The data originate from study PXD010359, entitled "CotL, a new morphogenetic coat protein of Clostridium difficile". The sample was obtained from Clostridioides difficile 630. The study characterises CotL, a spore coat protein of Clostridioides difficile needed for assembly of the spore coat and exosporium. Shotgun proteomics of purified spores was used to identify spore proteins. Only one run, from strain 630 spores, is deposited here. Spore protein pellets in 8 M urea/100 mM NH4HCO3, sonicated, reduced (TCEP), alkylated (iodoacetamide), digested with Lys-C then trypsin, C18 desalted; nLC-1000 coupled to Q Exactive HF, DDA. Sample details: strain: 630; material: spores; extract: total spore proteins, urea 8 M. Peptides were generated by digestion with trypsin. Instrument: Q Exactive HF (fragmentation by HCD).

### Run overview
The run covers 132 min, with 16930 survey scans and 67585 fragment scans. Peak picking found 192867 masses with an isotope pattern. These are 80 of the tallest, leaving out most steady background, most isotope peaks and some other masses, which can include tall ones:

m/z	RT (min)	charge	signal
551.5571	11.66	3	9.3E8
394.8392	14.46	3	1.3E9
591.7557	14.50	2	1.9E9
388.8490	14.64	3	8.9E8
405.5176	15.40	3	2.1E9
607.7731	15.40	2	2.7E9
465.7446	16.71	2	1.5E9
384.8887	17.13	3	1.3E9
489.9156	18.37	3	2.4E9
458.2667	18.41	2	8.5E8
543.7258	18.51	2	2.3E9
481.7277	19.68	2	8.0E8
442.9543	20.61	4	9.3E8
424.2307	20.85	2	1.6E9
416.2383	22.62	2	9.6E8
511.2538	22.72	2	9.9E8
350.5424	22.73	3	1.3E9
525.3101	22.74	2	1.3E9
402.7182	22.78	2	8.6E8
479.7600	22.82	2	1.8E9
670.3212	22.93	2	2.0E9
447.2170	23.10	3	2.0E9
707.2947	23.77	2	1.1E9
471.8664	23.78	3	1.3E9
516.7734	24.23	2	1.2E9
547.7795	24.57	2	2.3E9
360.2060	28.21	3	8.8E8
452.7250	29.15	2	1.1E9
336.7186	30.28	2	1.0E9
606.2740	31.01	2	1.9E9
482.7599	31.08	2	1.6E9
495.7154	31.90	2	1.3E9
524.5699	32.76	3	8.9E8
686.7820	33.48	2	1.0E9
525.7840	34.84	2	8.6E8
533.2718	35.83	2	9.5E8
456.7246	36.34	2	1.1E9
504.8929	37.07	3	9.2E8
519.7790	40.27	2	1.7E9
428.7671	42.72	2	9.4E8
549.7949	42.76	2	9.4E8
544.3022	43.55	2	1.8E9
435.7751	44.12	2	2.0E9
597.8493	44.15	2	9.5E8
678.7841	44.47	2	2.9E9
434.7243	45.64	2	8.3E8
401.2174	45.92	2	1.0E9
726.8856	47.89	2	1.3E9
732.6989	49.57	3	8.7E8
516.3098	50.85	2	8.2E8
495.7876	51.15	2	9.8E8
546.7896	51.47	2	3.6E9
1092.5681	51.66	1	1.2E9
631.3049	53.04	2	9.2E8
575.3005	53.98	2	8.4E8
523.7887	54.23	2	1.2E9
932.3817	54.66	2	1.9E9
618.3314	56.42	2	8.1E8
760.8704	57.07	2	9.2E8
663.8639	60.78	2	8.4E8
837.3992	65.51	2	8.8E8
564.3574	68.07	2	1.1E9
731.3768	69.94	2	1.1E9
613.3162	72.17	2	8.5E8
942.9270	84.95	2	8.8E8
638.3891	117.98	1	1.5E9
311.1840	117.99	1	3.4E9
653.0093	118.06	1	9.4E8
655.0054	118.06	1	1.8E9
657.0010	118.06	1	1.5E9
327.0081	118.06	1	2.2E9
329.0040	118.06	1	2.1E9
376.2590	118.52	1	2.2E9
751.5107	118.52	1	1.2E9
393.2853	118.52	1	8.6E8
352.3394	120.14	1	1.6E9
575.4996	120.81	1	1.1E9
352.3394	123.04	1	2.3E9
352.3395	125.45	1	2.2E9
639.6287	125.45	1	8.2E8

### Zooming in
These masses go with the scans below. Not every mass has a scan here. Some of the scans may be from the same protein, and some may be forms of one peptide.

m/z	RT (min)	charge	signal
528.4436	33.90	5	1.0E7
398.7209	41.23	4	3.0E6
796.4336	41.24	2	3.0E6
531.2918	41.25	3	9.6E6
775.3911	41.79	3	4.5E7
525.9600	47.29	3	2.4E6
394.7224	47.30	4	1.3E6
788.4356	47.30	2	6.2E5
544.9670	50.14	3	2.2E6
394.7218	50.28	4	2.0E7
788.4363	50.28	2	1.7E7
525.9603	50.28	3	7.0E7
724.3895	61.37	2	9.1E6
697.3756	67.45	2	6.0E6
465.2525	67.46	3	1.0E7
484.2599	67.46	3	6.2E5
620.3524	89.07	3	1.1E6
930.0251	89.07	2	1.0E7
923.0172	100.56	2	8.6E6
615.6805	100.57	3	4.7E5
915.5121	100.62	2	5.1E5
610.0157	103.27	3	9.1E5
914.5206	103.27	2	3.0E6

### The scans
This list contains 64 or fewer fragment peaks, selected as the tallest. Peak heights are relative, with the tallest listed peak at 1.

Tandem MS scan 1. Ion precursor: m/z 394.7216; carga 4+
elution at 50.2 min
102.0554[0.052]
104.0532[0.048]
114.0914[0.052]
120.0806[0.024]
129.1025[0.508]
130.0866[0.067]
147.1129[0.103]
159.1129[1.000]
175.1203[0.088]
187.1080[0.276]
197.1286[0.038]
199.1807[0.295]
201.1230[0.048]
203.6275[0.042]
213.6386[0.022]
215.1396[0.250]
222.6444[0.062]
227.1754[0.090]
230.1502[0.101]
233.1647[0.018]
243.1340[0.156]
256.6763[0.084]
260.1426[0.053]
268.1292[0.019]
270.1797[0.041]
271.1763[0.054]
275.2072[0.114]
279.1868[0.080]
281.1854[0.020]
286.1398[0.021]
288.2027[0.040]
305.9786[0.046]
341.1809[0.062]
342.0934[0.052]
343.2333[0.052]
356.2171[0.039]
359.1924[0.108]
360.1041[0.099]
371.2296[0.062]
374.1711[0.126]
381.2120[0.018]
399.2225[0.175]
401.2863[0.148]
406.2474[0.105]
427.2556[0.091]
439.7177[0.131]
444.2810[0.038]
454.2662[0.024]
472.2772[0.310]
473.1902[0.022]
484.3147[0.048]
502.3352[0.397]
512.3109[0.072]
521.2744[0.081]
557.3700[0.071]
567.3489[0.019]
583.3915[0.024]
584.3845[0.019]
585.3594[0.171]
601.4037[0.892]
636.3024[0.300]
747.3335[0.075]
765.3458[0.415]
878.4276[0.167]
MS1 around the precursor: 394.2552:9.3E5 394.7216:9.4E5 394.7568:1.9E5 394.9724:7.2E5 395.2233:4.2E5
Explained peaks: {"147.1129": "y1", "275.2072": "y2", "406.2474": "y3", "203.6275": "y3++", "521.2744": "y4", "636.3024": "y5", "765.3458": "y6", "878.4276": "y7", "439.7177": "y7++", "230.1502": "b2", "359.1924": "b3", "472.2772": "b4", "585.3594": "b5", "129.1025": "y1-H2O", "130.0866": "y1-NH3", "747.3335": "y6-H2O", "374.1711": "y6-H2O++", "341.1809": "b3-H2O", "454.2662": "b4-H2O", "567.3489": "b5-H2O", "444.2810": "a4", "342.0934": "internal-EDD-H2O", "356.2171": "internal-ELI", "360.1041": "internal-EDD", "371.2296": "internal-KEL", "473.1902": "internal-LEDD", "484.3147": "internal-KELI", "102.0554": "imm. E", "104.0532": "imm. M"}
First choice: TKELIILEDDMKK
Confidence: almost certain, 99%
Source protein: Ferredoxin--NADP(+) reductase subunit alpha (CD630_15360, Q18C55)

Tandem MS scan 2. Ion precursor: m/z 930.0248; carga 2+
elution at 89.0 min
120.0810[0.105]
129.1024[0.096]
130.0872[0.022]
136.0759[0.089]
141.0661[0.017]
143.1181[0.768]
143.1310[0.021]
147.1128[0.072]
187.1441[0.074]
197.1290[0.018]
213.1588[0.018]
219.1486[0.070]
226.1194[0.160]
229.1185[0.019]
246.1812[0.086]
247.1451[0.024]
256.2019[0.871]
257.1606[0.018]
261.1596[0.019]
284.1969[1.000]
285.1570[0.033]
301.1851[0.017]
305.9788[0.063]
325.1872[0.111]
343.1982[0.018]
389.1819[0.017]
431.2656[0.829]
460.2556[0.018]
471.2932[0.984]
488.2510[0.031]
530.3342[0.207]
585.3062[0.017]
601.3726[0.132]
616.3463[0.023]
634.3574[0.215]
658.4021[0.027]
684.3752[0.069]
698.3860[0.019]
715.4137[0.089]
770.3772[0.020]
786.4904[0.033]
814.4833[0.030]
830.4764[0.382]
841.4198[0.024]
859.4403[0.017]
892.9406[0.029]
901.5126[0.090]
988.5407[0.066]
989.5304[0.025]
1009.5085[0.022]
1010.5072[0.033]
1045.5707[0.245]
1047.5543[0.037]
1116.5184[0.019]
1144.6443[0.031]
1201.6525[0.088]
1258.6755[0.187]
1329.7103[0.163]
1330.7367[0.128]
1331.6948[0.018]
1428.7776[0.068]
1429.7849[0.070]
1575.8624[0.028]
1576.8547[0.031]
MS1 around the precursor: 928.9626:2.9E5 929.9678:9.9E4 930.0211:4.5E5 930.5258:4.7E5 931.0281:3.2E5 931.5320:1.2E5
Explained peaks: {"147.1128": "y1", "246.1812": "y2", "471.2932": "y4", "634.3574": "y5", "830.4764": "y7", "901.5126": "y8", "988.5407": "y9", "1045.5707": "y10", "1144.6443": "y11", "1201.6525": "y12", "1258.6755": "y13", "1329.7103": "y14", "1428.7776": "y15", "1575.8624": "y16", "284.1969": "b2", "431.2656": "b3", "530.3342": "b4", "601.3726": "b5", "658.4021": "b6", "715.4137": "b7", "814.4833": "b8", "129.1024": "y1-H2O", "130.0872": "y1-NH3", "143.1181": "a1", "256.2019": "a2", "786.4904": "a8", "197.1290": "internal-PV", "219.1486": "internal-FV-CO", "226.1194": "internal-PQ", "247.1451": "internal-FV", "261.1596": "internal-LF", "285.1570": "internal-VAGG", "325.1872": "internal-PQV", "389.1819": "internal-YPQ", "488.2510": "internal-VYPQ", "585.3062": "internal-PVYPQ", "684.3752": "internal-PVYPQV", "120.0810": "imm. F", "136.0759": "imm. Y", "1429.7849": "y15 iso1", "1576.8547": "y16 iso1"}
First choice: (cam)-ILFVAGGVGSAPVYPQVK
Confidence: more likely than not, 75%
Alternatives: none of these [less likely, 25%]
Source protein: Ferredoxin--NADP(+) reductase subunit alpha (CD630_15360, Q18C55), if the peptide is right

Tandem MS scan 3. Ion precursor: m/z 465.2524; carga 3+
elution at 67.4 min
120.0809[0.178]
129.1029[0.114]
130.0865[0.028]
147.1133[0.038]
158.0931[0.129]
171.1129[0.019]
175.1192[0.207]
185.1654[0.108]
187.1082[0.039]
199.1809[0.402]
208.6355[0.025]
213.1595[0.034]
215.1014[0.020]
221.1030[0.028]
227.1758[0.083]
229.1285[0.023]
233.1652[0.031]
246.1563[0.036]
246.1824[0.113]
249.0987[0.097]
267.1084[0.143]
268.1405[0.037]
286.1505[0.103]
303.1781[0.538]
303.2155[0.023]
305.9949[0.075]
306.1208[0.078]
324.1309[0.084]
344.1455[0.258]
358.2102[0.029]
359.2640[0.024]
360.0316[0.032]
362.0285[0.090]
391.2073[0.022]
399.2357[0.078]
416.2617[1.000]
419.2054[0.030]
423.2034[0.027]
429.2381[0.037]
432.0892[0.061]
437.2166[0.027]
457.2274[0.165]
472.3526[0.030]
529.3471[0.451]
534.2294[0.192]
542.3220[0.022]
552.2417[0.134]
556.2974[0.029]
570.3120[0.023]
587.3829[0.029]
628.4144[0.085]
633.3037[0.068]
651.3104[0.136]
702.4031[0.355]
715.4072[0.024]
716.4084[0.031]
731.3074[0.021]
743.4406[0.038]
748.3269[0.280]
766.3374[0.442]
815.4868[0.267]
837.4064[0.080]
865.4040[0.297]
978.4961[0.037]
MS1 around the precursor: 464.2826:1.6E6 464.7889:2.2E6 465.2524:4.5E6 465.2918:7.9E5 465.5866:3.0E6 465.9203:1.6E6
Explained peaks: {"175.1192": "y1", "246.1563": "y2", "303.1781": "y3", "416.2617": "y4", "208.6355": "y4++", "529.3471": "y5", "628.4144": "y6", "743.4406": "y7", "267.1084": "b2", "324.1309": "b3", "437.2166": "b4", "552.2417": "b5", "651.3104": "b6", "766.3374": "b7", "865.4040": "b8", "978.4961": "b9", "158.0931": "y1-NH3", "229.1285": "y2-NH3", "286.1505": "y3-NH3", "399.2357": "y4-NH3", "249.0987": "b2-H2O", "306.1208": "b3-H2O", "419.2054": "b4-H2O", "534.2294": "b5-H2O", "633.3037": "b6-H2O", "748.3269": "b7-H2O", "837.4064": "a8", "171.1129": "internal-GL", "185.1654": "internal-VI-CO", "187.1082": "internal-DV-CO", "199.1809": "internal-II-CO", "213.1595": "internal-VI", "215.1014": "internal-DV", "227.1758": "internal-II"}
First choice: EHGLDVDVIIGAR
Confidence: almost certain, 99%
Source protein: Ferredoxin--NADP(+) reductase subunit alpha (CD630_15360, Q18C55)

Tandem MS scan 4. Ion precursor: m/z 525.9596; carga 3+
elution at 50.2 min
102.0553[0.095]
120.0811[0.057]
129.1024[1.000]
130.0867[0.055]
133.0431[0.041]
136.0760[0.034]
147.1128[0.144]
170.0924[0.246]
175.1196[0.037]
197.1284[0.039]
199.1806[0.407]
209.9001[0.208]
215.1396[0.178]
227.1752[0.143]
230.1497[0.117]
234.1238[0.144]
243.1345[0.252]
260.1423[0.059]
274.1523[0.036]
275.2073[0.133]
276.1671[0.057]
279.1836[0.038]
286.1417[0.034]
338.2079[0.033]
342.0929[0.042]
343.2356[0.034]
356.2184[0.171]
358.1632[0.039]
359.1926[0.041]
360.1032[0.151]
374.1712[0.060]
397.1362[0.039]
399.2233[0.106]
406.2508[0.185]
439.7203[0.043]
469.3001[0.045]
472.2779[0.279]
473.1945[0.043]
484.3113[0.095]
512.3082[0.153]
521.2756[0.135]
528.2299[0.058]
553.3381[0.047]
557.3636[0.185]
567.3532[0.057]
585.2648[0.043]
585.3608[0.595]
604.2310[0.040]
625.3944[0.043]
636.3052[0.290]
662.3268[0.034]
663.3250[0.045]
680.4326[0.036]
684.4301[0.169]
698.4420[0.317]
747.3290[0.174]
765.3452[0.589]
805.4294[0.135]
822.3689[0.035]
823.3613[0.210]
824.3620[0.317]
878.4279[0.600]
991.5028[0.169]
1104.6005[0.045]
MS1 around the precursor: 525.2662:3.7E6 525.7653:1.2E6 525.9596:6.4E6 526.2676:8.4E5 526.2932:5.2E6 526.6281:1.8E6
Same neutral mass as scan 1, in a different charge state and at about the same time. The peaks in common include scan 1's y1, y2, y3, y4, y5, y6, y7 and y7++.
Explained peaks: {"147.1128": "y1", "275.2073": "y2", "406.2508": "y3", "521.2756": "y4", "636.3052": "y5", "765.3452": "y6", "878.4279": "y7", "439.7203": "y7++", "991.5028": "y8", "1104.6005": "y9", "230.1497": "b2", "359.1926": "b3", "472.2779": "b4", "585.3608": "b5", "698.4420": "b6", "129.1024": "y1-H2O", "130.0867": "y1-NH3", "747.3290": "y6-H2O", "374.1712": "y6-H2O++", "567.3532": "b5-H2O", "680.4326": "b6-H2O", "557.3636": "a5", "199.1806": "internal-LI-CO", "215.1396": "internal-EL-CO", "227.1752": "internal-LI", "243.1345": "internal-EL", "260.1423": "internal-MK", "338.2079": "internal-ELI-H2O", "342.0929": "internal-EDD-H2O", "356.2184": "internal-ELI", "358.1632": "internal-LED", "360.1032": "internal-EDD", "469.3001": "internal-ELII", "484.3113": "internal-KELI", "102.0553": "imm. E"}
First choice: TKELIILEDDMKK
Confidence: almost certain, 99%
Source protein: Ferredoxin--NADP(+) reductase subunit alpha (CD630_15360, Q18C55)

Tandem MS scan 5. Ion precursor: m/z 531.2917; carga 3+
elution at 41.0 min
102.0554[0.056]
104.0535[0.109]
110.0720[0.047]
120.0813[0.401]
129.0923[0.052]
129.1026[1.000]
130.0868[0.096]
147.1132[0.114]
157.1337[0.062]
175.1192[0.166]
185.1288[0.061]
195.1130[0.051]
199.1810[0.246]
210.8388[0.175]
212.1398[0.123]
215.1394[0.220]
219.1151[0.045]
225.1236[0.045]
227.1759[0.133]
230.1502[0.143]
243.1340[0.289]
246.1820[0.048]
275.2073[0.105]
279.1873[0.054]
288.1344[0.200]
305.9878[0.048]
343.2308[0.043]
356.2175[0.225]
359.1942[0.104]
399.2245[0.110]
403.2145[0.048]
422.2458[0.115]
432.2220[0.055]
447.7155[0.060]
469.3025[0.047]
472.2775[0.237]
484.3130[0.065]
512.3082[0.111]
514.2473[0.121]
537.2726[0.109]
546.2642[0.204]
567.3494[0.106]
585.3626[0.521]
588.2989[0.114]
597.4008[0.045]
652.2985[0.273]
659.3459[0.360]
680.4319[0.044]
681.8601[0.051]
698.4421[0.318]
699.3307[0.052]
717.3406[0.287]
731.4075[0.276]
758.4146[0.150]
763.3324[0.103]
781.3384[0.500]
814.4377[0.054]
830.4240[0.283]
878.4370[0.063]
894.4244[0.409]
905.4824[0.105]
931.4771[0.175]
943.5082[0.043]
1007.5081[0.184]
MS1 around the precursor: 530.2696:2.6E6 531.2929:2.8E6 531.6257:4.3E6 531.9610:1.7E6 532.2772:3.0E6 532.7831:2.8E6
Relative to scan 1, the neutral mass is about 16.00 Da heavier. Shared peaks include scan 1's b2, b3, b4, b5, y1 and y2. Shifted by that mass: that scan's y3 to 422.2458, y4 to 537.2726, y5 to 652.2985, y6 to 781.3384, y7 to 894.4244.
Explained peaks: {"147.1132": "y1", "275.2073": "y2", "422.2458": "y3", "537.2726": "y4", "652.2985": "y5", "781.3384": "y6", "894.4244": "y7", "447.7155": "y7++", "1007.5081": "y8", "681.8601": "y11++", "230.1502": "b2", "359.1942": "b3", "472.2775": "b4", "585.3626": "b5", "698.4421": "b6", "129.1026": "y1-H2O", "130.0868": "y1-NH3", "588.2989": "y5-CH4SO", "717.3406": "y6-CH4SO", "763.3324": "y6-H2O", "830.4240": "y7-CH4SO", "943.5082": "y8-CH4SO", "212.1398": "b2-H2O", "567.3494": "b5-H2O", "680.4319": "b6-H2O", "199.1810": "internal-LI-CO", "215.1394": "internal-EL-CO", "225.1236": "internal-EL-H2O", "227.1759": "internal-LI", "243.1340": "internal-EL", "356.2175": "internal-ELI", "469.3025": "internal-ELII", "484.3130": "internal-KELI", "102.0554": "imm. E", "104.0535": "imm. M"}
First choice: TKELIILEDDM(ox)KK
Confidence: almost certain, 99%
Source protein: Ferredoxin--NADP(+) reductase subunit alpha (CD630_15360, Q18C55)
Probably mixed in: GTFVINGAER (2+), giving y1 175.1192, y4 432.2220, y5 546.2642, y6 659.3459, y7 758.4146, y8 905.4824

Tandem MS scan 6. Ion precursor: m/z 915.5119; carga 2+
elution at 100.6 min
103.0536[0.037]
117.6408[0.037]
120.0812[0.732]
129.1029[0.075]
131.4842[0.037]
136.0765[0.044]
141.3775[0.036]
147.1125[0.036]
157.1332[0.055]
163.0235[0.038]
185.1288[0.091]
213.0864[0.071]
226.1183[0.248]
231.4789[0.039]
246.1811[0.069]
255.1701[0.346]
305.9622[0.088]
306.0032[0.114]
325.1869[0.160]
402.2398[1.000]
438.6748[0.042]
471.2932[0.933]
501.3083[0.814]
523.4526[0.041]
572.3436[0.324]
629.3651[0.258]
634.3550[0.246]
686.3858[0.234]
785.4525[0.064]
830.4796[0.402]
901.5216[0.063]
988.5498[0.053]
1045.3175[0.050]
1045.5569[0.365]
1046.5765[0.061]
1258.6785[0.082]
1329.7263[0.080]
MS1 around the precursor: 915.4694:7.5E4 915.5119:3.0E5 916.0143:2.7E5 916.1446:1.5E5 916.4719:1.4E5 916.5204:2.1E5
Explained peaks: {"147.1125": "y1", "246.1811": "y2", "471.2932": "y4", "634.3550": "y5", "830.4796": "y7", "901.5216": "y8", "988.5498": "y9", "1045.5569": "y10", "1258.6785": "y13", "1329.7263": "y14", "255.1701": "b2", "402.2398": "b3", "501.3083": "b4", "572.3436": "b5", "629.3651": "b6", "686.3858": "b7", "785.4525": "b8", "129.1029": "y1-H2O", "226.1183": "internal-PQ", "325.1869": "internal-PQV", "120.0812": "imm. F", "136.0765": "imm. Y"}
First choice: (fo)-ILFVAGGVGSAPVYPQVK
Confidence: highly likely, 90%
Source protein: Ferredoxin--NADP(+) reductase subunit alpha (CD630_15360, Q18C55)

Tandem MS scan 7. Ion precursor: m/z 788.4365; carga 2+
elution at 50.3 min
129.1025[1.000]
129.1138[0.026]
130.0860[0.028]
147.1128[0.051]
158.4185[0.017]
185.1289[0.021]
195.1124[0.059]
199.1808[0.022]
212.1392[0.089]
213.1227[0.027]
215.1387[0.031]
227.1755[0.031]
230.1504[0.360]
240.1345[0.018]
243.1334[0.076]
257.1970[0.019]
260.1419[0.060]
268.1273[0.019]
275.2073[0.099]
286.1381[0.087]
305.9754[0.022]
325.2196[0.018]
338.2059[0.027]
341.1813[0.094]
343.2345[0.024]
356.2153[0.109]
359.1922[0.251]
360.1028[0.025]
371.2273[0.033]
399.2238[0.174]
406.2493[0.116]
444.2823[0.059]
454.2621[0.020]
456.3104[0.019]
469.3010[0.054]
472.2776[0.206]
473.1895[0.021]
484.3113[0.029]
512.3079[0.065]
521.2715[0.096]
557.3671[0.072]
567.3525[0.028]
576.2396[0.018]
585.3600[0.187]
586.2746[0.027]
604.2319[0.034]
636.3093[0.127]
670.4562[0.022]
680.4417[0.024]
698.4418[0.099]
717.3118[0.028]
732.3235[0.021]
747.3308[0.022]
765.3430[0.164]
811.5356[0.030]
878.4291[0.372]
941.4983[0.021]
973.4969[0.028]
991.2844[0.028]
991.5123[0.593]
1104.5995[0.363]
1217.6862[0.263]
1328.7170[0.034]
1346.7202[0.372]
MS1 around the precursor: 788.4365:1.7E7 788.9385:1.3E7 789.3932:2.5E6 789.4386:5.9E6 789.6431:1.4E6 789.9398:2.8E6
The same neutral mass as scan 1, at another charge and at about the same time. Shared peaks include that scan's b5, y1, y2, y3, y4, y5, y6 and y7.
Explained peaks: {"147.1128": "y1", "275.2073": "y2", "406.2493": "y3", "521.2715": "y4", "636.3093": "y5", "765.3430": "y6", "878.4291": "y7", "991.5123": "y8", "1104.5995": "y9", "1217.6862": "y10", "1346.7202": "y11", "230.1504": "b2", "359.1922": "b3", "472.2776": "b4", "585.3600": "b5", "698.4418": "b6", "811.5356": "b7", "129.1025": "y1-H2O", "130.0860": "y1-NH3", "257.1970": "y2-H2O", "747.3308": "y6-H2O", "973.4969": "y8-H2O", "1328.7170": "y11-H2O", "212.1392": "b2-H2O", "213.1227": "b2-NH3", "341.1813": "b3-H2O", "454.2621": "b4-H2O", "567.3525": "b5-H2O", "680.4417": "b6-H2O", "444.2823": "a4", "557.3671": "a5", "199.1808": "internal-LI-CO", "215.1387": "internal-EL-CO", "227.1755": "internal-LI", "243.1334": "internal-EL", "260.1419": "internal-MK", "338.2059": "internal-ELI-H2O", "356.2153": "internal-ELI", "360.1028": "internal-EDD", "371.2273": "internal-KEL", "469.3010": "internal-ELII", "473.1895": "internal-LEDD", "484.3113": "internal-KELI"}
First choice: TKELIILEDDMKK
Confidence: almost certain, 99%
Source protein: Ferredoxin--NADP(+) reductase subunit alpha (CD630_15360, Q18C55)

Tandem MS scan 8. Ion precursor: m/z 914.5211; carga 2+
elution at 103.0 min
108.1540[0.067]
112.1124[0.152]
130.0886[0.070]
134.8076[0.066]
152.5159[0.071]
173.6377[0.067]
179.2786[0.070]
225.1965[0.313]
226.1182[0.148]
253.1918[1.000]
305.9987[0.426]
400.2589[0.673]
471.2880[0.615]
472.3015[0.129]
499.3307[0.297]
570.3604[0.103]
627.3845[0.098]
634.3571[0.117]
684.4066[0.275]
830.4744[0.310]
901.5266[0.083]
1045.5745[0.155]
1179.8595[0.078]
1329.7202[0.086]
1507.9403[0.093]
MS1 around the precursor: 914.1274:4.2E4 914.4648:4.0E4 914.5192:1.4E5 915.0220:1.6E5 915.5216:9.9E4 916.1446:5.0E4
Compared with scan 6, the neutral mass is about 1.98 Da lighter. Shared peaks include that scan's y4, y5, y7, y8, y10 and y14. Moved by the same mass: scan 6's b2 to 253.1918, b3 to 400.2589, b4 to 499.3307, b5 to 570.3604, b6 to 627.3845.
Explained peaks: {"471.2880": "y4", "634.3571": "y5", "830.4744": "y7", "901.5266": "y8", "1045.5745": "y10", "1329.7202": "y14", "253.1918": "b2", "400.2589": "b3", "499.3307": "b4", "570.3604": "b5", "627.3845": "b6", "684.4066": "b7", "130.0886": "y1-NH3", "112.1124": "a1", "225.1965": "a2", "226.1182": "internal-PQ"}
First choice: (+26)-ILFVAGGVGSAPVYPQVK
Confidence: highly likely, 90%
Source protein: Ferredoxin--NADP(+) reductase subunit alpha (CD630_15360, Q18C55)

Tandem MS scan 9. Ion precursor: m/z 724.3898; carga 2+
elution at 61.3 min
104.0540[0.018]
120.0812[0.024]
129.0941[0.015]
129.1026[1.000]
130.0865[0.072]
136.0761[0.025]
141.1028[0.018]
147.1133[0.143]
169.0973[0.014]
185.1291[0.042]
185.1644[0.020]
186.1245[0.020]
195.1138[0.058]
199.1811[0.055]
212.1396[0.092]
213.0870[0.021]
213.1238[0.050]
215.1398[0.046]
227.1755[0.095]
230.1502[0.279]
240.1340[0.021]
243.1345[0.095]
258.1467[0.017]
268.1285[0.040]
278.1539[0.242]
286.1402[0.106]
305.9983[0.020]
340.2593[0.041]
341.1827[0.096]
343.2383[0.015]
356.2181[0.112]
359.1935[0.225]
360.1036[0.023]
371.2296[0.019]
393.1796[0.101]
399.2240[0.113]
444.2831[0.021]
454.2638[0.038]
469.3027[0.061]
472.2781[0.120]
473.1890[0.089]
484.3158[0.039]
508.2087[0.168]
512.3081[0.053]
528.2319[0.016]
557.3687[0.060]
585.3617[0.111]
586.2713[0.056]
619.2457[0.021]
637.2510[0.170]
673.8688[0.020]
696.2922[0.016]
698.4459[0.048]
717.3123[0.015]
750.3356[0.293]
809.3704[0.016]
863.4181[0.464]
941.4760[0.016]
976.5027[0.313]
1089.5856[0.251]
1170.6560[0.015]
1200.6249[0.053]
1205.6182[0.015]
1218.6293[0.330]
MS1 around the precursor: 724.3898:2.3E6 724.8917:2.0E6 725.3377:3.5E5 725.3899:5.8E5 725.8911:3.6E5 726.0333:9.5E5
Compared with scan 4, the neutral mass is about 128.09 Da lighter. Shared peaks include scan 4's b2, b3, b4, b5, b6 and y1. Shifted by that mass: that scan's y3 to 278.1539 (y2 here), y4 to 393.1796 (y3 here), y5 to 508.2087 (y4 here), y6 to 637.2510 (y5 here), y7 to 750.3356 (y6 here).
Explained peaks: {"147.1133": "y1", "278.1539": "y2", "393.1796": "y3", "508.2087": "y4", "637.2510": "y5", "750.3356": "y6", "863.4181": "y7", "976.5027": "y8", "1089.5856": "y9", "1218.6293": "y10", "673.8688": "y11++", "230.1502": "b2", "359.1935": "b3", "472.2781": "b4", "585.3617": "b5", "698.4459": "b6", "129.1026": "y1-H2O", "130.0865": "y1-NH3", "619.2457": "y5-H2O", "1200.6249": "y10-H2O", "212.1396": "b2-H2O", "213.1238": "b2-NH3", "341.1827": "b3-H2O", "454.2638": "b4-H2O", "444.2831": "a4", "557.3687": "a5", "199.1811": "internal-LI-CO", "215.1398": "internal-EL-CO", "227.1755": "internal-LI", "240.1340": "internal-KE-H2O", "243.1345": "internal-EL", "258.1467": "internal-KE", "340.2593": "internal-LII", "356.2181": "internal-ELI", "360.1036": "internal-EDD", "371.2296": "internal-KEL", "469.3027": "internal-ELII", "473.1890": "internal-LEDD", "484.3158": "internal-KELI", "104.0540": "imm. M"}
First choice: TKELIILEDDMK
Confidence: almost certain, 99%
Source protein: Ferredoxin--NADP(+) reductase subunit alpha (CD630_15360, Q18C55)

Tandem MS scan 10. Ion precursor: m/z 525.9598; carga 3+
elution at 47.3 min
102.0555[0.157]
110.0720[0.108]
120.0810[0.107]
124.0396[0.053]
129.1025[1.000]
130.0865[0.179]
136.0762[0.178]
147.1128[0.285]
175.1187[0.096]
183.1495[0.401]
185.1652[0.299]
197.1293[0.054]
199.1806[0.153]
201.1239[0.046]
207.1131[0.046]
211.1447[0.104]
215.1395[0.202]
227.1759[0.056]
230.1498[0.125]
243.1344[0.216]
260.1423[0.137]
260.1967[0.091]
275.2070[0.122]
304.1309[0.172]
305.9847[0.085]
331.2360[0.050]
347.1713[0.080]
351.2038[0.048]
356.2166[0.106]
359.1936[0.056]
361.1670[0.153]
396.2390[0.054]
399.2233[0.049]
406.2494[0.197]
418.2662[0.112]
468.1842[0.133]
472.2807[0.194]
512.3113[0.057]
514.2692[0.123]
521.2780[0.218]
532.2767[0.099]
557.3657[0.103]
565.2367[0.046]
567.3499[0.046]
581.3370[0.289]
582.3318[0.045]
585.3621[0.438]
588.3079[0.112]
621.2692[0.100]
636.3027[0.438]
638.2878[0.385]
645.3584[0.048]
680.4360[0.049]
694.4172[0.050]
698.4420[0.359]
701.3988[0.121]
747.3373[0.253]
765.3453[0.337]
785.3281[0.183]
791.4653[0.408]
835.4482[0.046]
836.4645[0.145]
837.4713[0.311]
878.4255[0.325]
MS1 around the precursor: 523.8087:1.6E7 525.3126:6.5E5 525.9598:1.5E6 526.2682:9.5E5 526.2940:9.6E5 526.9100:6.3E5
The same neutral mass as scan 1, in a different charge state, but 3 min earlier. Recurring here: that scan's b5, y1, y2, y3, y4, y5, y6 and y7.
Explained peaks: {"147.1128": "y1", "275.2070": "y2", "406.2494": "y3", "521.2780": "y4", "636.3027": "y5", "765.3453": "y6", "878.4255": "y7", "230.1498": "b2", "359.1936": "b3", "472.2807": "b4", "585.3621": "b5", "698.4420": "b6", "129.1025": "y1-H2O", "130.0865": "y1-NH3", "747.3373": "y6-H2O", "567.3499": "b5-H2O", "680.4360": "b6-H2O", "557.3657": "a5", "356.2166": "internal-ELI", "102.0555": "imm. E"}
First choice: TKELIILEDDMKK
Confidence: almost certain, 99%
Source protein: Ferredoxin--NADP(+) reductase subunit alpha (CD630_15360, Q18C55)

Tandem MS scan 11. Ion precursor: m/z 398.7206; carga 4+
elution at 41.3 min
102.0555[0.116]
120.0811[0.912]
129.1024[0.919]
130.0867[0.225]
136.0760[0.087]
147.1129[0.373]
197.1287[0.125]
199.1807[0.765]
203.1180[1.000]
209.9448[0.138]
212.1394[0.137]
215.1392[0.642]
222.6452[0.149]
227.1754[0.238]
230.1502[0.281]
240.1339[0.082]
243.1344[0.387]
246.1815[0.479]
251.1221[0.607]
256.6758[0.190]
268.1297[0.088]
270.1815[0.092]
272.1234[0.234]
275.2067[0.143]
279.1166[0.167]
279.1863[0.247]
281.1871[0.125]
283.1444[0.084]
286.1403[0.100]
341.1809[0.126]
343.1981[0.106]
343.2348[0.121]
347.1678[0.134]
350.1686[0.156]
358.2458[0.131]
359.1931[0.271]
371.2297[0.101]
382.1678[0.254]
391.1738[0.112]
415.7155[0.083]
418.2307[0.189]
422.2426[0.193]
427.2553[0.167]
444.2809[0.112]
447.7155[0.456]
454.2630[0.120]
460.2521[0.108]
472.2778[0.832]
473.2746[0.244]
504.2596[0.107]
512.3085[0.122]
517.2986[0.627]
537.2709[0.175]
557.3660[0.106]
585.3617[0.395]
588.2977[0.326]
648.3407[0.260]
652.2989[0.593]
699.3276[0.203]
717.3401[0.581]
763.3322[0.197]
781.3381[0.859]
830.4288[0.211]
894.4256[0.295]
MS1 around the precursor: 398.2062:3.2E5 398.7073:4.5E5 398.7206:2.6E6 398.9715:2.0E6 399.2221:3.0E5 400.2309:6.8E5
Same neutral mass as scan 5, in a different charge state and at about the same time. The peaks in common include that scan's y1, y2, y3, y4, y5, y6, y7 and y7++.
Explained peaks: {"147.1129": "y1", "275.2067": "y2", "422.2426": "y3", "537.2709": "y4", "652.2989": "y5", "781.3381": "y6", "391.1738": "y6++", "894.4256": "y7", "447.7155": "y7++", "504.2596": "y8++", "230.1502": "b2", "359.1931": "b3", "472.2778": "b4", "585.3617": "b5", "129.1024": "y1-H2O", "130.0867": "y1-NH3", "358.2458": "y3-CH4SO", "473.2746": "y4-CH4SO", "588.2977": "y5-CH4SO", "717.3401": "y6-CH4SO", "763.3322": "y6-H2O", "382.1678": "y6-H2O++", "830.4288": "y7-CH4SO", "415.7155": "y7-CH4SO++", "212.1394": "b2-H2O", "341.1809": "b3-H2O", "454.2630": "b4-H2O", "444.2809": "a4", "557.3660": "a5", "371.2297": "internal-KEL", "102.0555": "imm. E"}
First choice: TKELIILEDDM(ox)KK
Confidence: almost certain, 99%
Source protein: Ferredoxin--NADP(+) reductase subunit alpha (CD630_15360, Q18C55)

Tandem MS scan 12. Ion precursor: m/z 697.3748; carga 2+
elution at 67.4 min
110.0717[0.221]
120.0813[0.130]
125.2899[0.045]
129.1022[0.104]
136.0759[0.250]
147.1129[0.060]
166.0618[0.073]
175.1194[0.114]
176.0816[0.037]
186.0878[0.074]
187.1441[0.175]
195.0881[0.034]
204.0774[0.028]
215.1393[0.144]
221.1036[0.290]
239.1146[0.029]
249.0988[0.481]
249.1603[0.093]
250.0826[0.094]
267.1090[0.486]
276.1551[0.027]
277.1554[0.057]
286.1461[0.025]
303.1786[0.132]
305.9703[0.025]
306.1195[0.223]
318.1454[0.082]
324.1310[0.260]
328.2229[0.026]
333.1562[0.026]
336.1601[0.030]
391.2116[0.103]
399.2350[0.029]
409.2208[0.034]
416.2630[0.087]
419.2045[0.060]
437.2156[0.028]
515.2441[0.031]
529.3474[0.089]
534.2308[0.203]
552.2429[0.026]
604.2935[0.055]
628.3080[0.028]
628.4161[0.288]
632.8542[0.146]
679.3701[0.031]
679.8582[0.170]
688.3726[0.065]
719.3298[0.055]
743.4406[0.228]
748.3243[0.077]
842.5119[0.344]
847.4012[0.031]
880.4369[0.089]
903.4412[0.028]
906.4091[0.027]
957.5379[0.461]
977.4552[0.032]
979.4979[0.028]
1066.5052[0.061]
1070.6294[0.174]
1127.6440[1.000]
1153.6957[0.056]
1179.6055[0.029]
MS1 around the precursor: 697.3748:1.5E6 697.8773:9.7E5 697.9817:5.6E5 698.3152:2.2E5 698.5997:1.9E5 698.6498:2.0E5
Same neutral mass as scan 3, in a different charge state and at about the same time. The peaks in common include that scan's b4, b5, y1, y3, y4, y5, y6 and y7.
Explained peaks: {"175.1194": "y1", "303.1786": "y3", "416.2630": "y4", "529.3474": "y5", "628.4161": "y6", "743.4406": "y7", "842.5119": "y8", "957.5379": "y9", "1070.6294": "y10", "1127.6440": "y11", "632.8542": "y12++", "267.1090": "b2", "324.1310": "b3", "437.2156": "b4", "552.2429": "b5", "399.2350": "y4-NH3", "249.0988": "b2-H2O", "306.1195": "b3-H2O", "419.2045": "b4-H2O", "534.2308": "b5-H2O", "748.3243": "b7-H2O", "847.4012": "b8-H2O", "239.1146": "a2", "409.2208": "a4", "688.3726": "precursor-H2O++", "195.0881": "internal-HG", "110.0717": "imm. H"}
First choice: EHGLDVDVIIGAR
Confidence: almost certain, 99%
Source protein: Ferredoxin--NADP(+) reductase subunit alpha (CD630_15360, Q18C55)

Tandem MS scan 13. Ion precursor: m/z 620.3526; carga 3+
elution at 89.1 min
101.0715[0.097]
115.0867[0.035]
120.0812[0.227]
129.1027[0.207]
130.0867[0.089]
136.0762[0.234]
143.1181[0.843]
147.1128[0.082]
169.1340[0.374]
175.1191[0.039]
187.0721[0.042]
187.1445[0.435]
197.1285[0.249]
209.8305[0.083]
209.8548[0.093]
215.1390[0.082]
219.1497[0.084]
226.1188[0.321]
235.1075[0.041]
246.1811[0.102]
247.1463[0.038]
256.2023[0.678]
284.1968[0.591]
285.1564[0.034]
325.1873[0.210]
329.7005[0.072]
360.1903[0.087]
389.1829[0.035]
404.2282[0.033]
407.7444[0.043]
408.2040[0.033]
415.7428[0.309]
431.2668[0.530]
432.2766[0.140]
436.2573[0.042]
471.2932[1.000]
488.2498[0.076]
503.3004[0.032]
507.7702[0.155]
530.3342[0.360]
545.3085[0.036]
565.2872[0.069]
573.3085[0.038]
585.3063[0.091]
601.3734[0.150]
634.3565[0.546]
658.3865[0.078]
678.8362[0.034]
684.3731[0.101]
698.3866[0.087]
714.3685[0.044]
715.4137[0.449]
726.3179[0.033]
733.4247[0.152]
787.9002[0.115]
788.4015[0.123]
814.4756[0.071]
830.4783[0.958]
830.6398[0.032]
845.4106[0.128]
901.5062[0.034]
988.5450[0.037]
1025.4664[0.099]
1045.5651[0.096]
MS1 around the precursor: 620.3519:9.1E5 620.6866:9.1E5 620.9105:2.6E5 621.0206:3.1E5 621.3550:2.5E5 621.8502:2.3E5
Against scan 6, this peptide measures about 29.03 Da heavier. Shared peaks include that scan's y1, y2, y4, y5, y7, y8, y9 and y10. Moved by the same mass: that scan's b2 to 284.1968, b3 to 431.2668, b4 to 530.3342, b5 to 601.3734, b6 to 658.3865.
Explained peaks: {"147.1128": "y1", "246.1811": "y2", "471.2932": "y4", "634.3565": "y5", "733.4247": "y6", "830.4783": "y7", "415.7428": "y7++", "901.5062": "y8", "988.5450": "y9", "1045.5651": "y10", "284.1968": "b2", "431.2668": "b3", "530.3342": "b4", "601.3734": "b5", "658.3865": "b6", "715.4137": "b7", "814.4756": "b8", "129.1027": "y1-H2O", "130.0867": "y1-NH3", "143.1181": "a1", "256.2023": "a2", "169.1340": "internal-PV-CO", "197.1285": "internal-PV", "219.1497": "internal-FV-CO", "226.1188": "internal-PQ", "247.1463": "internal-FV", "285.1564": "internal-VAGG", "325.1873": "internal-PQV", "360.1903": "internal-PVY", "389.1829": "internal-YPQ", "488.2498": "internal-VYPQ", "585.3063": "internal-PVYPQ", "684.3731": "internal-PVYPQV", "101.0715": "imm. Q", "120.0812": "imm. F", "136.0762": "imm. Y"}
First choice: (cam)-ILFVAGGVGSAPVYPQVK
Confidence: more likely than not, 75%
Alternatives: none of these [less likely, 25%]
Source protein: Ferredoxin--NADP(+) reductase subunit alpha (CD630_15360, Q18C55), if the peptide is right

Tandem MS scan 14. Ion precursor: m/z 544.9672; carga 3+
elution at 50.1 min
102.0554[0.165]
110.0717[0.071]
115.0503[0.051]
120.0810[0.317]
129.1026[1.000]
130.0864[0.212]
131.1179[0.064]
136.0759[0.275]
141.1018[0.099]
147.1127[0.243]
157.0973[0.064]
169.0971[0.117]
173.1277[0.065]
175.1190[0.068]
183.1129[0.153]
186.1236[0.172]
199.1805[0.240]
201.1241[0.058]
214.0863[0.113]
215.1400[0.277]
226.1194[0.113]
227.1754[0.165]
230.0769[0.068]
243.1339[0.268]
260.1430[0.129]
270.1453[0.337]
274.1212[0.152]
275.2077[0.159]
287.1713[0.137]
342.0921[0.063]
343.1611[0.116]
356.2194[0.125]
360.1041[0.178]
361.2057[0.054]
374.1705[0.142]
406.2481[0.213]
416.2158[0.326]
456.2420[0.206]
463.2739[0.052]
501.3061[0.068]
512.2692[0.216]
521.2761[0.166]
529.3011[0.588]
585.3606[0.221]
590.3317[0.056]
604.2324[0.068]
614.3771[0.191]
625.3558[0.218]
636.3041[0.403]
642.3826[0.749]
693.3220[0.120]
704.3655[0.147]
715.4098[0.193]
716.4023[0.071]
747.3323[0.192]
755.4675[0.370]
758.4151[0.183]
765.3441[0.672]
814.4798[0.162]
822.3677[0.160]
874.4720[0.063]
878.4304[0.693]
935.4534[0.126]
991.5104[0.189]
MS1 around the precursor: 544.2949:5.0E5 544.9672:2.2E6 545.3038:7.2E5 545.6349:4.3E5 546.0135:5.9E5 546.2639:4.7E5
Explained peaks: {"147.1127": "y1", "275.2077": "y2", "406.2481": "y3", "521.2761": "y4", "636.3041": "y5", "765.3441": "y6", "878.4304": "y7", "991.5104": "y8", "287.1713": "b2", "416.2158": "b3", "529.3011": "b4", "642.3826": "b5", "755.4675": "b6", "129.1026": "y1-H2O", "130.0864": "y1-NH3", "747.3323": "y6-H2O", "374.1705": "y6-H2O++", "270.1453": "b2-NH3", "512.2692": "b4-NH3", "625.3558": "b5-NH3", "501.3061": "a4", "199.1805": "internal-LI-CO", "215.1400": "internal-EL-CO", "227.1754": "internal-LI", "243.1339": "internal-EL", "260.1430": "internal-MK", "342.0921": "internal-EDD-H2O", "356.2194": "internal-ELI", "360.1041": "internal-EDD", "102.0554": "imm. E"}
First choice: (cam)-TKELIILEDDMKK
Confidence: about even, 50%
Alternatives: TK(cam)ELIILEDDMKK [less likely, 25%]; none of these [less likely, 25%]
Same sequence; the site is what is uncertain.
Source protein: Ferredoxin--NADP(+) reductase subunit alpha (CD630_15360, Q18C55), if the peptide is right

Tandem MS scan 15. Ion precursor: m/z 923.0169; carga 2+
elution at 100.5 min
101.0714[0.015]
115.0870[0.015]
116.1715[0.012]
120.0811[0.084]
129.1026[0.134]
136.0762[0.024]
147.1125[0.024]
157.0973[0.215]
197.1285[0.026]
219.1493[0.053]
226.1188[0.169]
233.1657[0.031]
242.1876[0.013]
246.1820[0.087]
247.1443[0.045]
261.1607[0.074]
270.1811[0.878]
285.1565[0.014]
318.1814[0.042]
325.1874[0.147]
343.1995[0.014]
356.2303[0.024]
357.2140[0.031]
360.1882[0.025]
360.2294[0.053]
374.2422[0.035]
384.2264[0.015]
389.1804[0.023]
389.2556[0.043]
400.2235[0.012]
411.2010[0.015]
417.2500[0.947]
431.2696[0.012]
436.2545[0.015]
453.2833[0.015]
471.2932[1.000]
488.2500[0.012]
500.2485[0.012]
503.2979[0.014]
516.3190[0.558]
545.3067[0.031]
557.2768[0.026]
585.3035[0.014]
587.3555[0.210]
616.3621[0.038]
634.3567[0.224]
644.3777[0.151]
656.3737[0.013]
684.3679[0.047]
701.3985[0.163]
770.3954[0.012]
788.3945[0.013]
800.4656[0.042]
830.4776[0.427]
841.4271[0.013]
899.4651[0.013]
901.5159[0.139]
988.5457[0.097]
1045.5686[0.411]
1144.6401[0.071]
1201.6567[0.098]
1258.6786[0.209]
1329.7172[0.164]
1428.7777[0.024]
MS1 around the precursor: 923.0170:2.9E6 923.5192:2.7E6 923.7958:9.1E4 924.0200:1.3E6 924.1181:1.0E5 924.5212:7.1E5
Against scan 6, this peptide measures about 15.01 Da heavier. Shared peaks include scan 6's y4, y5, y7, y8, y9, y10, y13 and y14. Shifted by that mass: that scan's b2 to 270.1811, b3 to 417.2500, b4 to 516.3190, b5 to 587.3555, b6 to 644.3777.
Explained peaks: {"147.1125": "y1", "246.1820": "y2", "374.2422": "y3", "471.2932": "y4", "634.3567": "y5", "830.4776": "y7", "901.5159": "y8", "988.5457": "y9", "1045.5686": "y10", "1144.6401": "y11", "1201.6567": "y12", "1258.6786": "y13", "1329.7172": "y14", "1428.7777": "y15", "157.0973": "b1", "270.1811": "b2", "417.2500": "b3", "516.3190": "b4", "587.3555": "b5", "644.3777": "b6", "701.3985": "b7", "800.4656": "b8", "356.2303": "y3-H2O", "357.2140": "y3-NH3", "453.2833": "y4-H2O", "129.1026": "a1", "242.1876": "a2", "389.2556": "a3", "197.1285": "internal-PV", "219.1493": "internal-FV-CO", "226.1188": "internal-PQ", "233.1657": "internal-LF-CO", "247.1443": "internal-FV", "261.1607": "internal-LF", "285.1565": "internal-VAGG", "318.1814": "internal-FVA", "325.1874": "internal-PQV", "360.2294": "internal-LFV", "389.1804": "internal-YPQ", "488.2500": "internal-VYPQ", "585.3035": "internal-PVYPQ", "684.3679": "internal-PVYPQV", "101.0714": "imm. Q", "120.0811": "imm. F", "136.0762": "imm. Y"}
First choice: (carb)-ILFVAGGVGSAPVYPQVK
Confidence: highly likely, 90%
Source protein: Ferredoxin--NADP(+) reductase subunit alpha (CD630_15360, Q18C55)

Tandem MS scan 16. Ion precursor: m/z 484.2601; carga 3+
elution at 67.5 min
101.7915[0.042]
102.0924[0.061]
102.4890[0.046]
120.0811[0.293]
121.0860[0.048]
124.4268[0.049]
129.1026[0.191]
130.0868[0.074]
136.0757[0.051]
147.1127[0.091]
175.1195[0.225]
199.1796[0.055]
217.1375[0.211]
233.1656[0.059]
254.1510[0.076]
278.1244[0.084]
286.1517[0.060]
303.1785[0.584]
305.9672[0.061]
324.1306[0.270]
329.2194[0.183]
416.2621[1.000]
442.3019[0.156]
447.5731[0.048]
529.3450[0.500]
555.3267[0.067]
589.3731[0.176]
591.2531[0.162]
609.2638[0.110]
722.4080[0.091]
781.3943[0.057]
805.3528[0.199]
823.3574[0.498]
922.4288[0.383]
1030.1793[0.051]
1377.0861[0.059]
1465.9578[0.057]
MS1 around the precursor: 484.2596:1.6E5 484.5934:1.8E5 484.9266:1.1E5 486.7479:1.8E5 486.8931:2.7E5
Explained peaks: {"175.1195": "y1", "303.1785": "y3", "416.2621": "y4", "529.3450": "y5", "324.1306": "b2", "609.2638": "b5", "823.3574": "b7", "922.4288": "b8", "286.1517": "y3-NH3", "591.2531": "b5-H2O", "805.3528": "b7-H2O"}
First choice: EH(cam)GLDVDVIIGAR
Confidence: about even, 40%
Alternatives: (cam)-EHGLDVDVIIGAR [less likely, 30%]; none of these [less likely, 30%]
Same sequence; the site is what is uncertain.
Source protein: Ferredoxin--NADP(+) reductase subunit alpha (CD630_15360, Q18C55), if the peptide is right

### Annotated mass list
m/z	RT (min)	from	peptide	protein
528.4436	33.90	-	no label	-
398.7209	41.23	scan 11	TKELIILEDDM(ox)KK	Ferredoxin--NADP(+) reductase subunit alpha (Q18C55)
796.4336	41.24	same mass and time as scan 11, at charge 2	TKELIILEDDM(ox)KK	Ferredoxin--NADP(+) reductase subunit alpha (Q18C55)
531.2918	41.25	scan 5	TKELIILEDDM(ox)KK	Ferredoxin--NADP(+) reductase subunit alpha (Q18C55)
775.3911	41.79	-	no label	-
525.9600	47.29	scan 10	TKELIILEDDMKK	Ferredoxin--NADP(+) reductase subunit alpha (Q18C55)
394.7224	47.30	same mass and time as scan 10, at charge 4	TKELIILEDDMKK	Ferredoxin--NADP(+) reductase subunit alpha (Q18C55)
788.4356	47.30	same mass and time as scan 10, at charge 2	TKELIILEDDMKK	Ferredoxin--NADP(+) reductase subunit alpha (Q18C55)
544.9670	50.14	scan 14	(cam)-TKELIILEDDMKK (only a guess)	Ferredoxin--NADP(+) reductase subunit alpha (Q18C55), if the peptide is right
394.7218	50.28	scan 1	TKELIILEDDMKK	Ferredoxin--NADP(+) reductase subunit alpha (Q18C55)
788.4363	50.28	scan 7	TKELIILEDDMKK	Ferredoxin--NADP(+) reductase subunit alpha (Q18C55)
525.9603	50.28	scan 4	TKELIILEDDMKK	Ferredoxin--NADP(+) reductase subunit alpha (Q18C55)
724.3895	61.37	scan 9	TKELIILEDDMK	Ferredoxin--NADP(+) reductase subunit alpha (Q18C55)
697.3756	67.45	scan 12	EHGLDVDVIIGAR	Ferredoxin--NADP(+) reductase subunit alpha (Q18C55)
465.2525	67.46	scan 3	EHGLDVDVIIGAR	Ferredoxin--NADP(+) reductase subunit alpha (Q18C55)
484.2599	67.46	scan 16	EH(cam)GLDVDVIIGAR (only a guess)	Ferredoxin--NADP(+) reductase subunit alpha (Q18C55), if the peptide is right
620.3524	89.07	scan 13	(cam)-ILFVAGGVGSAPVYPQVK (uncertain)	Ferredoxin--NADP(+) reductase subunit alpha (Q18C55), if the peptide is right
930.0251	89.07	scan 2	(cam)-ILFVAGGVGSAPVYPQVK (uncertain)	Ferredoxin--NADP(+) reductase subunit alpha (Q18C55), if the peptide is right
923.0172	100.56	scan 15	(carb)-ILFVAGGVGSAPVYPQVK	Ferredoxin--NADP(+) reductase subunit alpha (Q18C55)
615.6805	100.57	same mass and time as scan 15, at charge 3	(carb)-ILFVAGGVGSAPVYPQVK	Ferredoxin--NADP(+) reductase subunit alpha (Q18C55)
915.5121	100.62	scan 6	(fo)-ILFVAGGVGSAPVYPQVK	Ferredoxin--NADP(+) reductase subunit alpha (Q18C55)
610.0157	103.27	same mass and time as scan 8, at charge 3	(+26)-ILFVAGGVGSAPVYPQVK	Ferredoxin--NADP(+) reductase subunit alpha (Q18C55)
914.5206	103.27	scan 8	(+26)-ILFVAGGVGSAPVYPQVK	Ferredoxin--NADP(+) reductase subunit alpha (Q18C55)

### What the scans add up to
- Scans 1, 3, 4, 5, 6, 7, 8, 9, 10, 11, 12 and 15: 4 peptides of Ferredoxin--NADP(+) reductase subunit alpha (CD630_15360, Q18C55). These scans cover residues 109-126 and 130-155 of its 297 residues. Scans 2, 13, 14 and 16 may belong here too.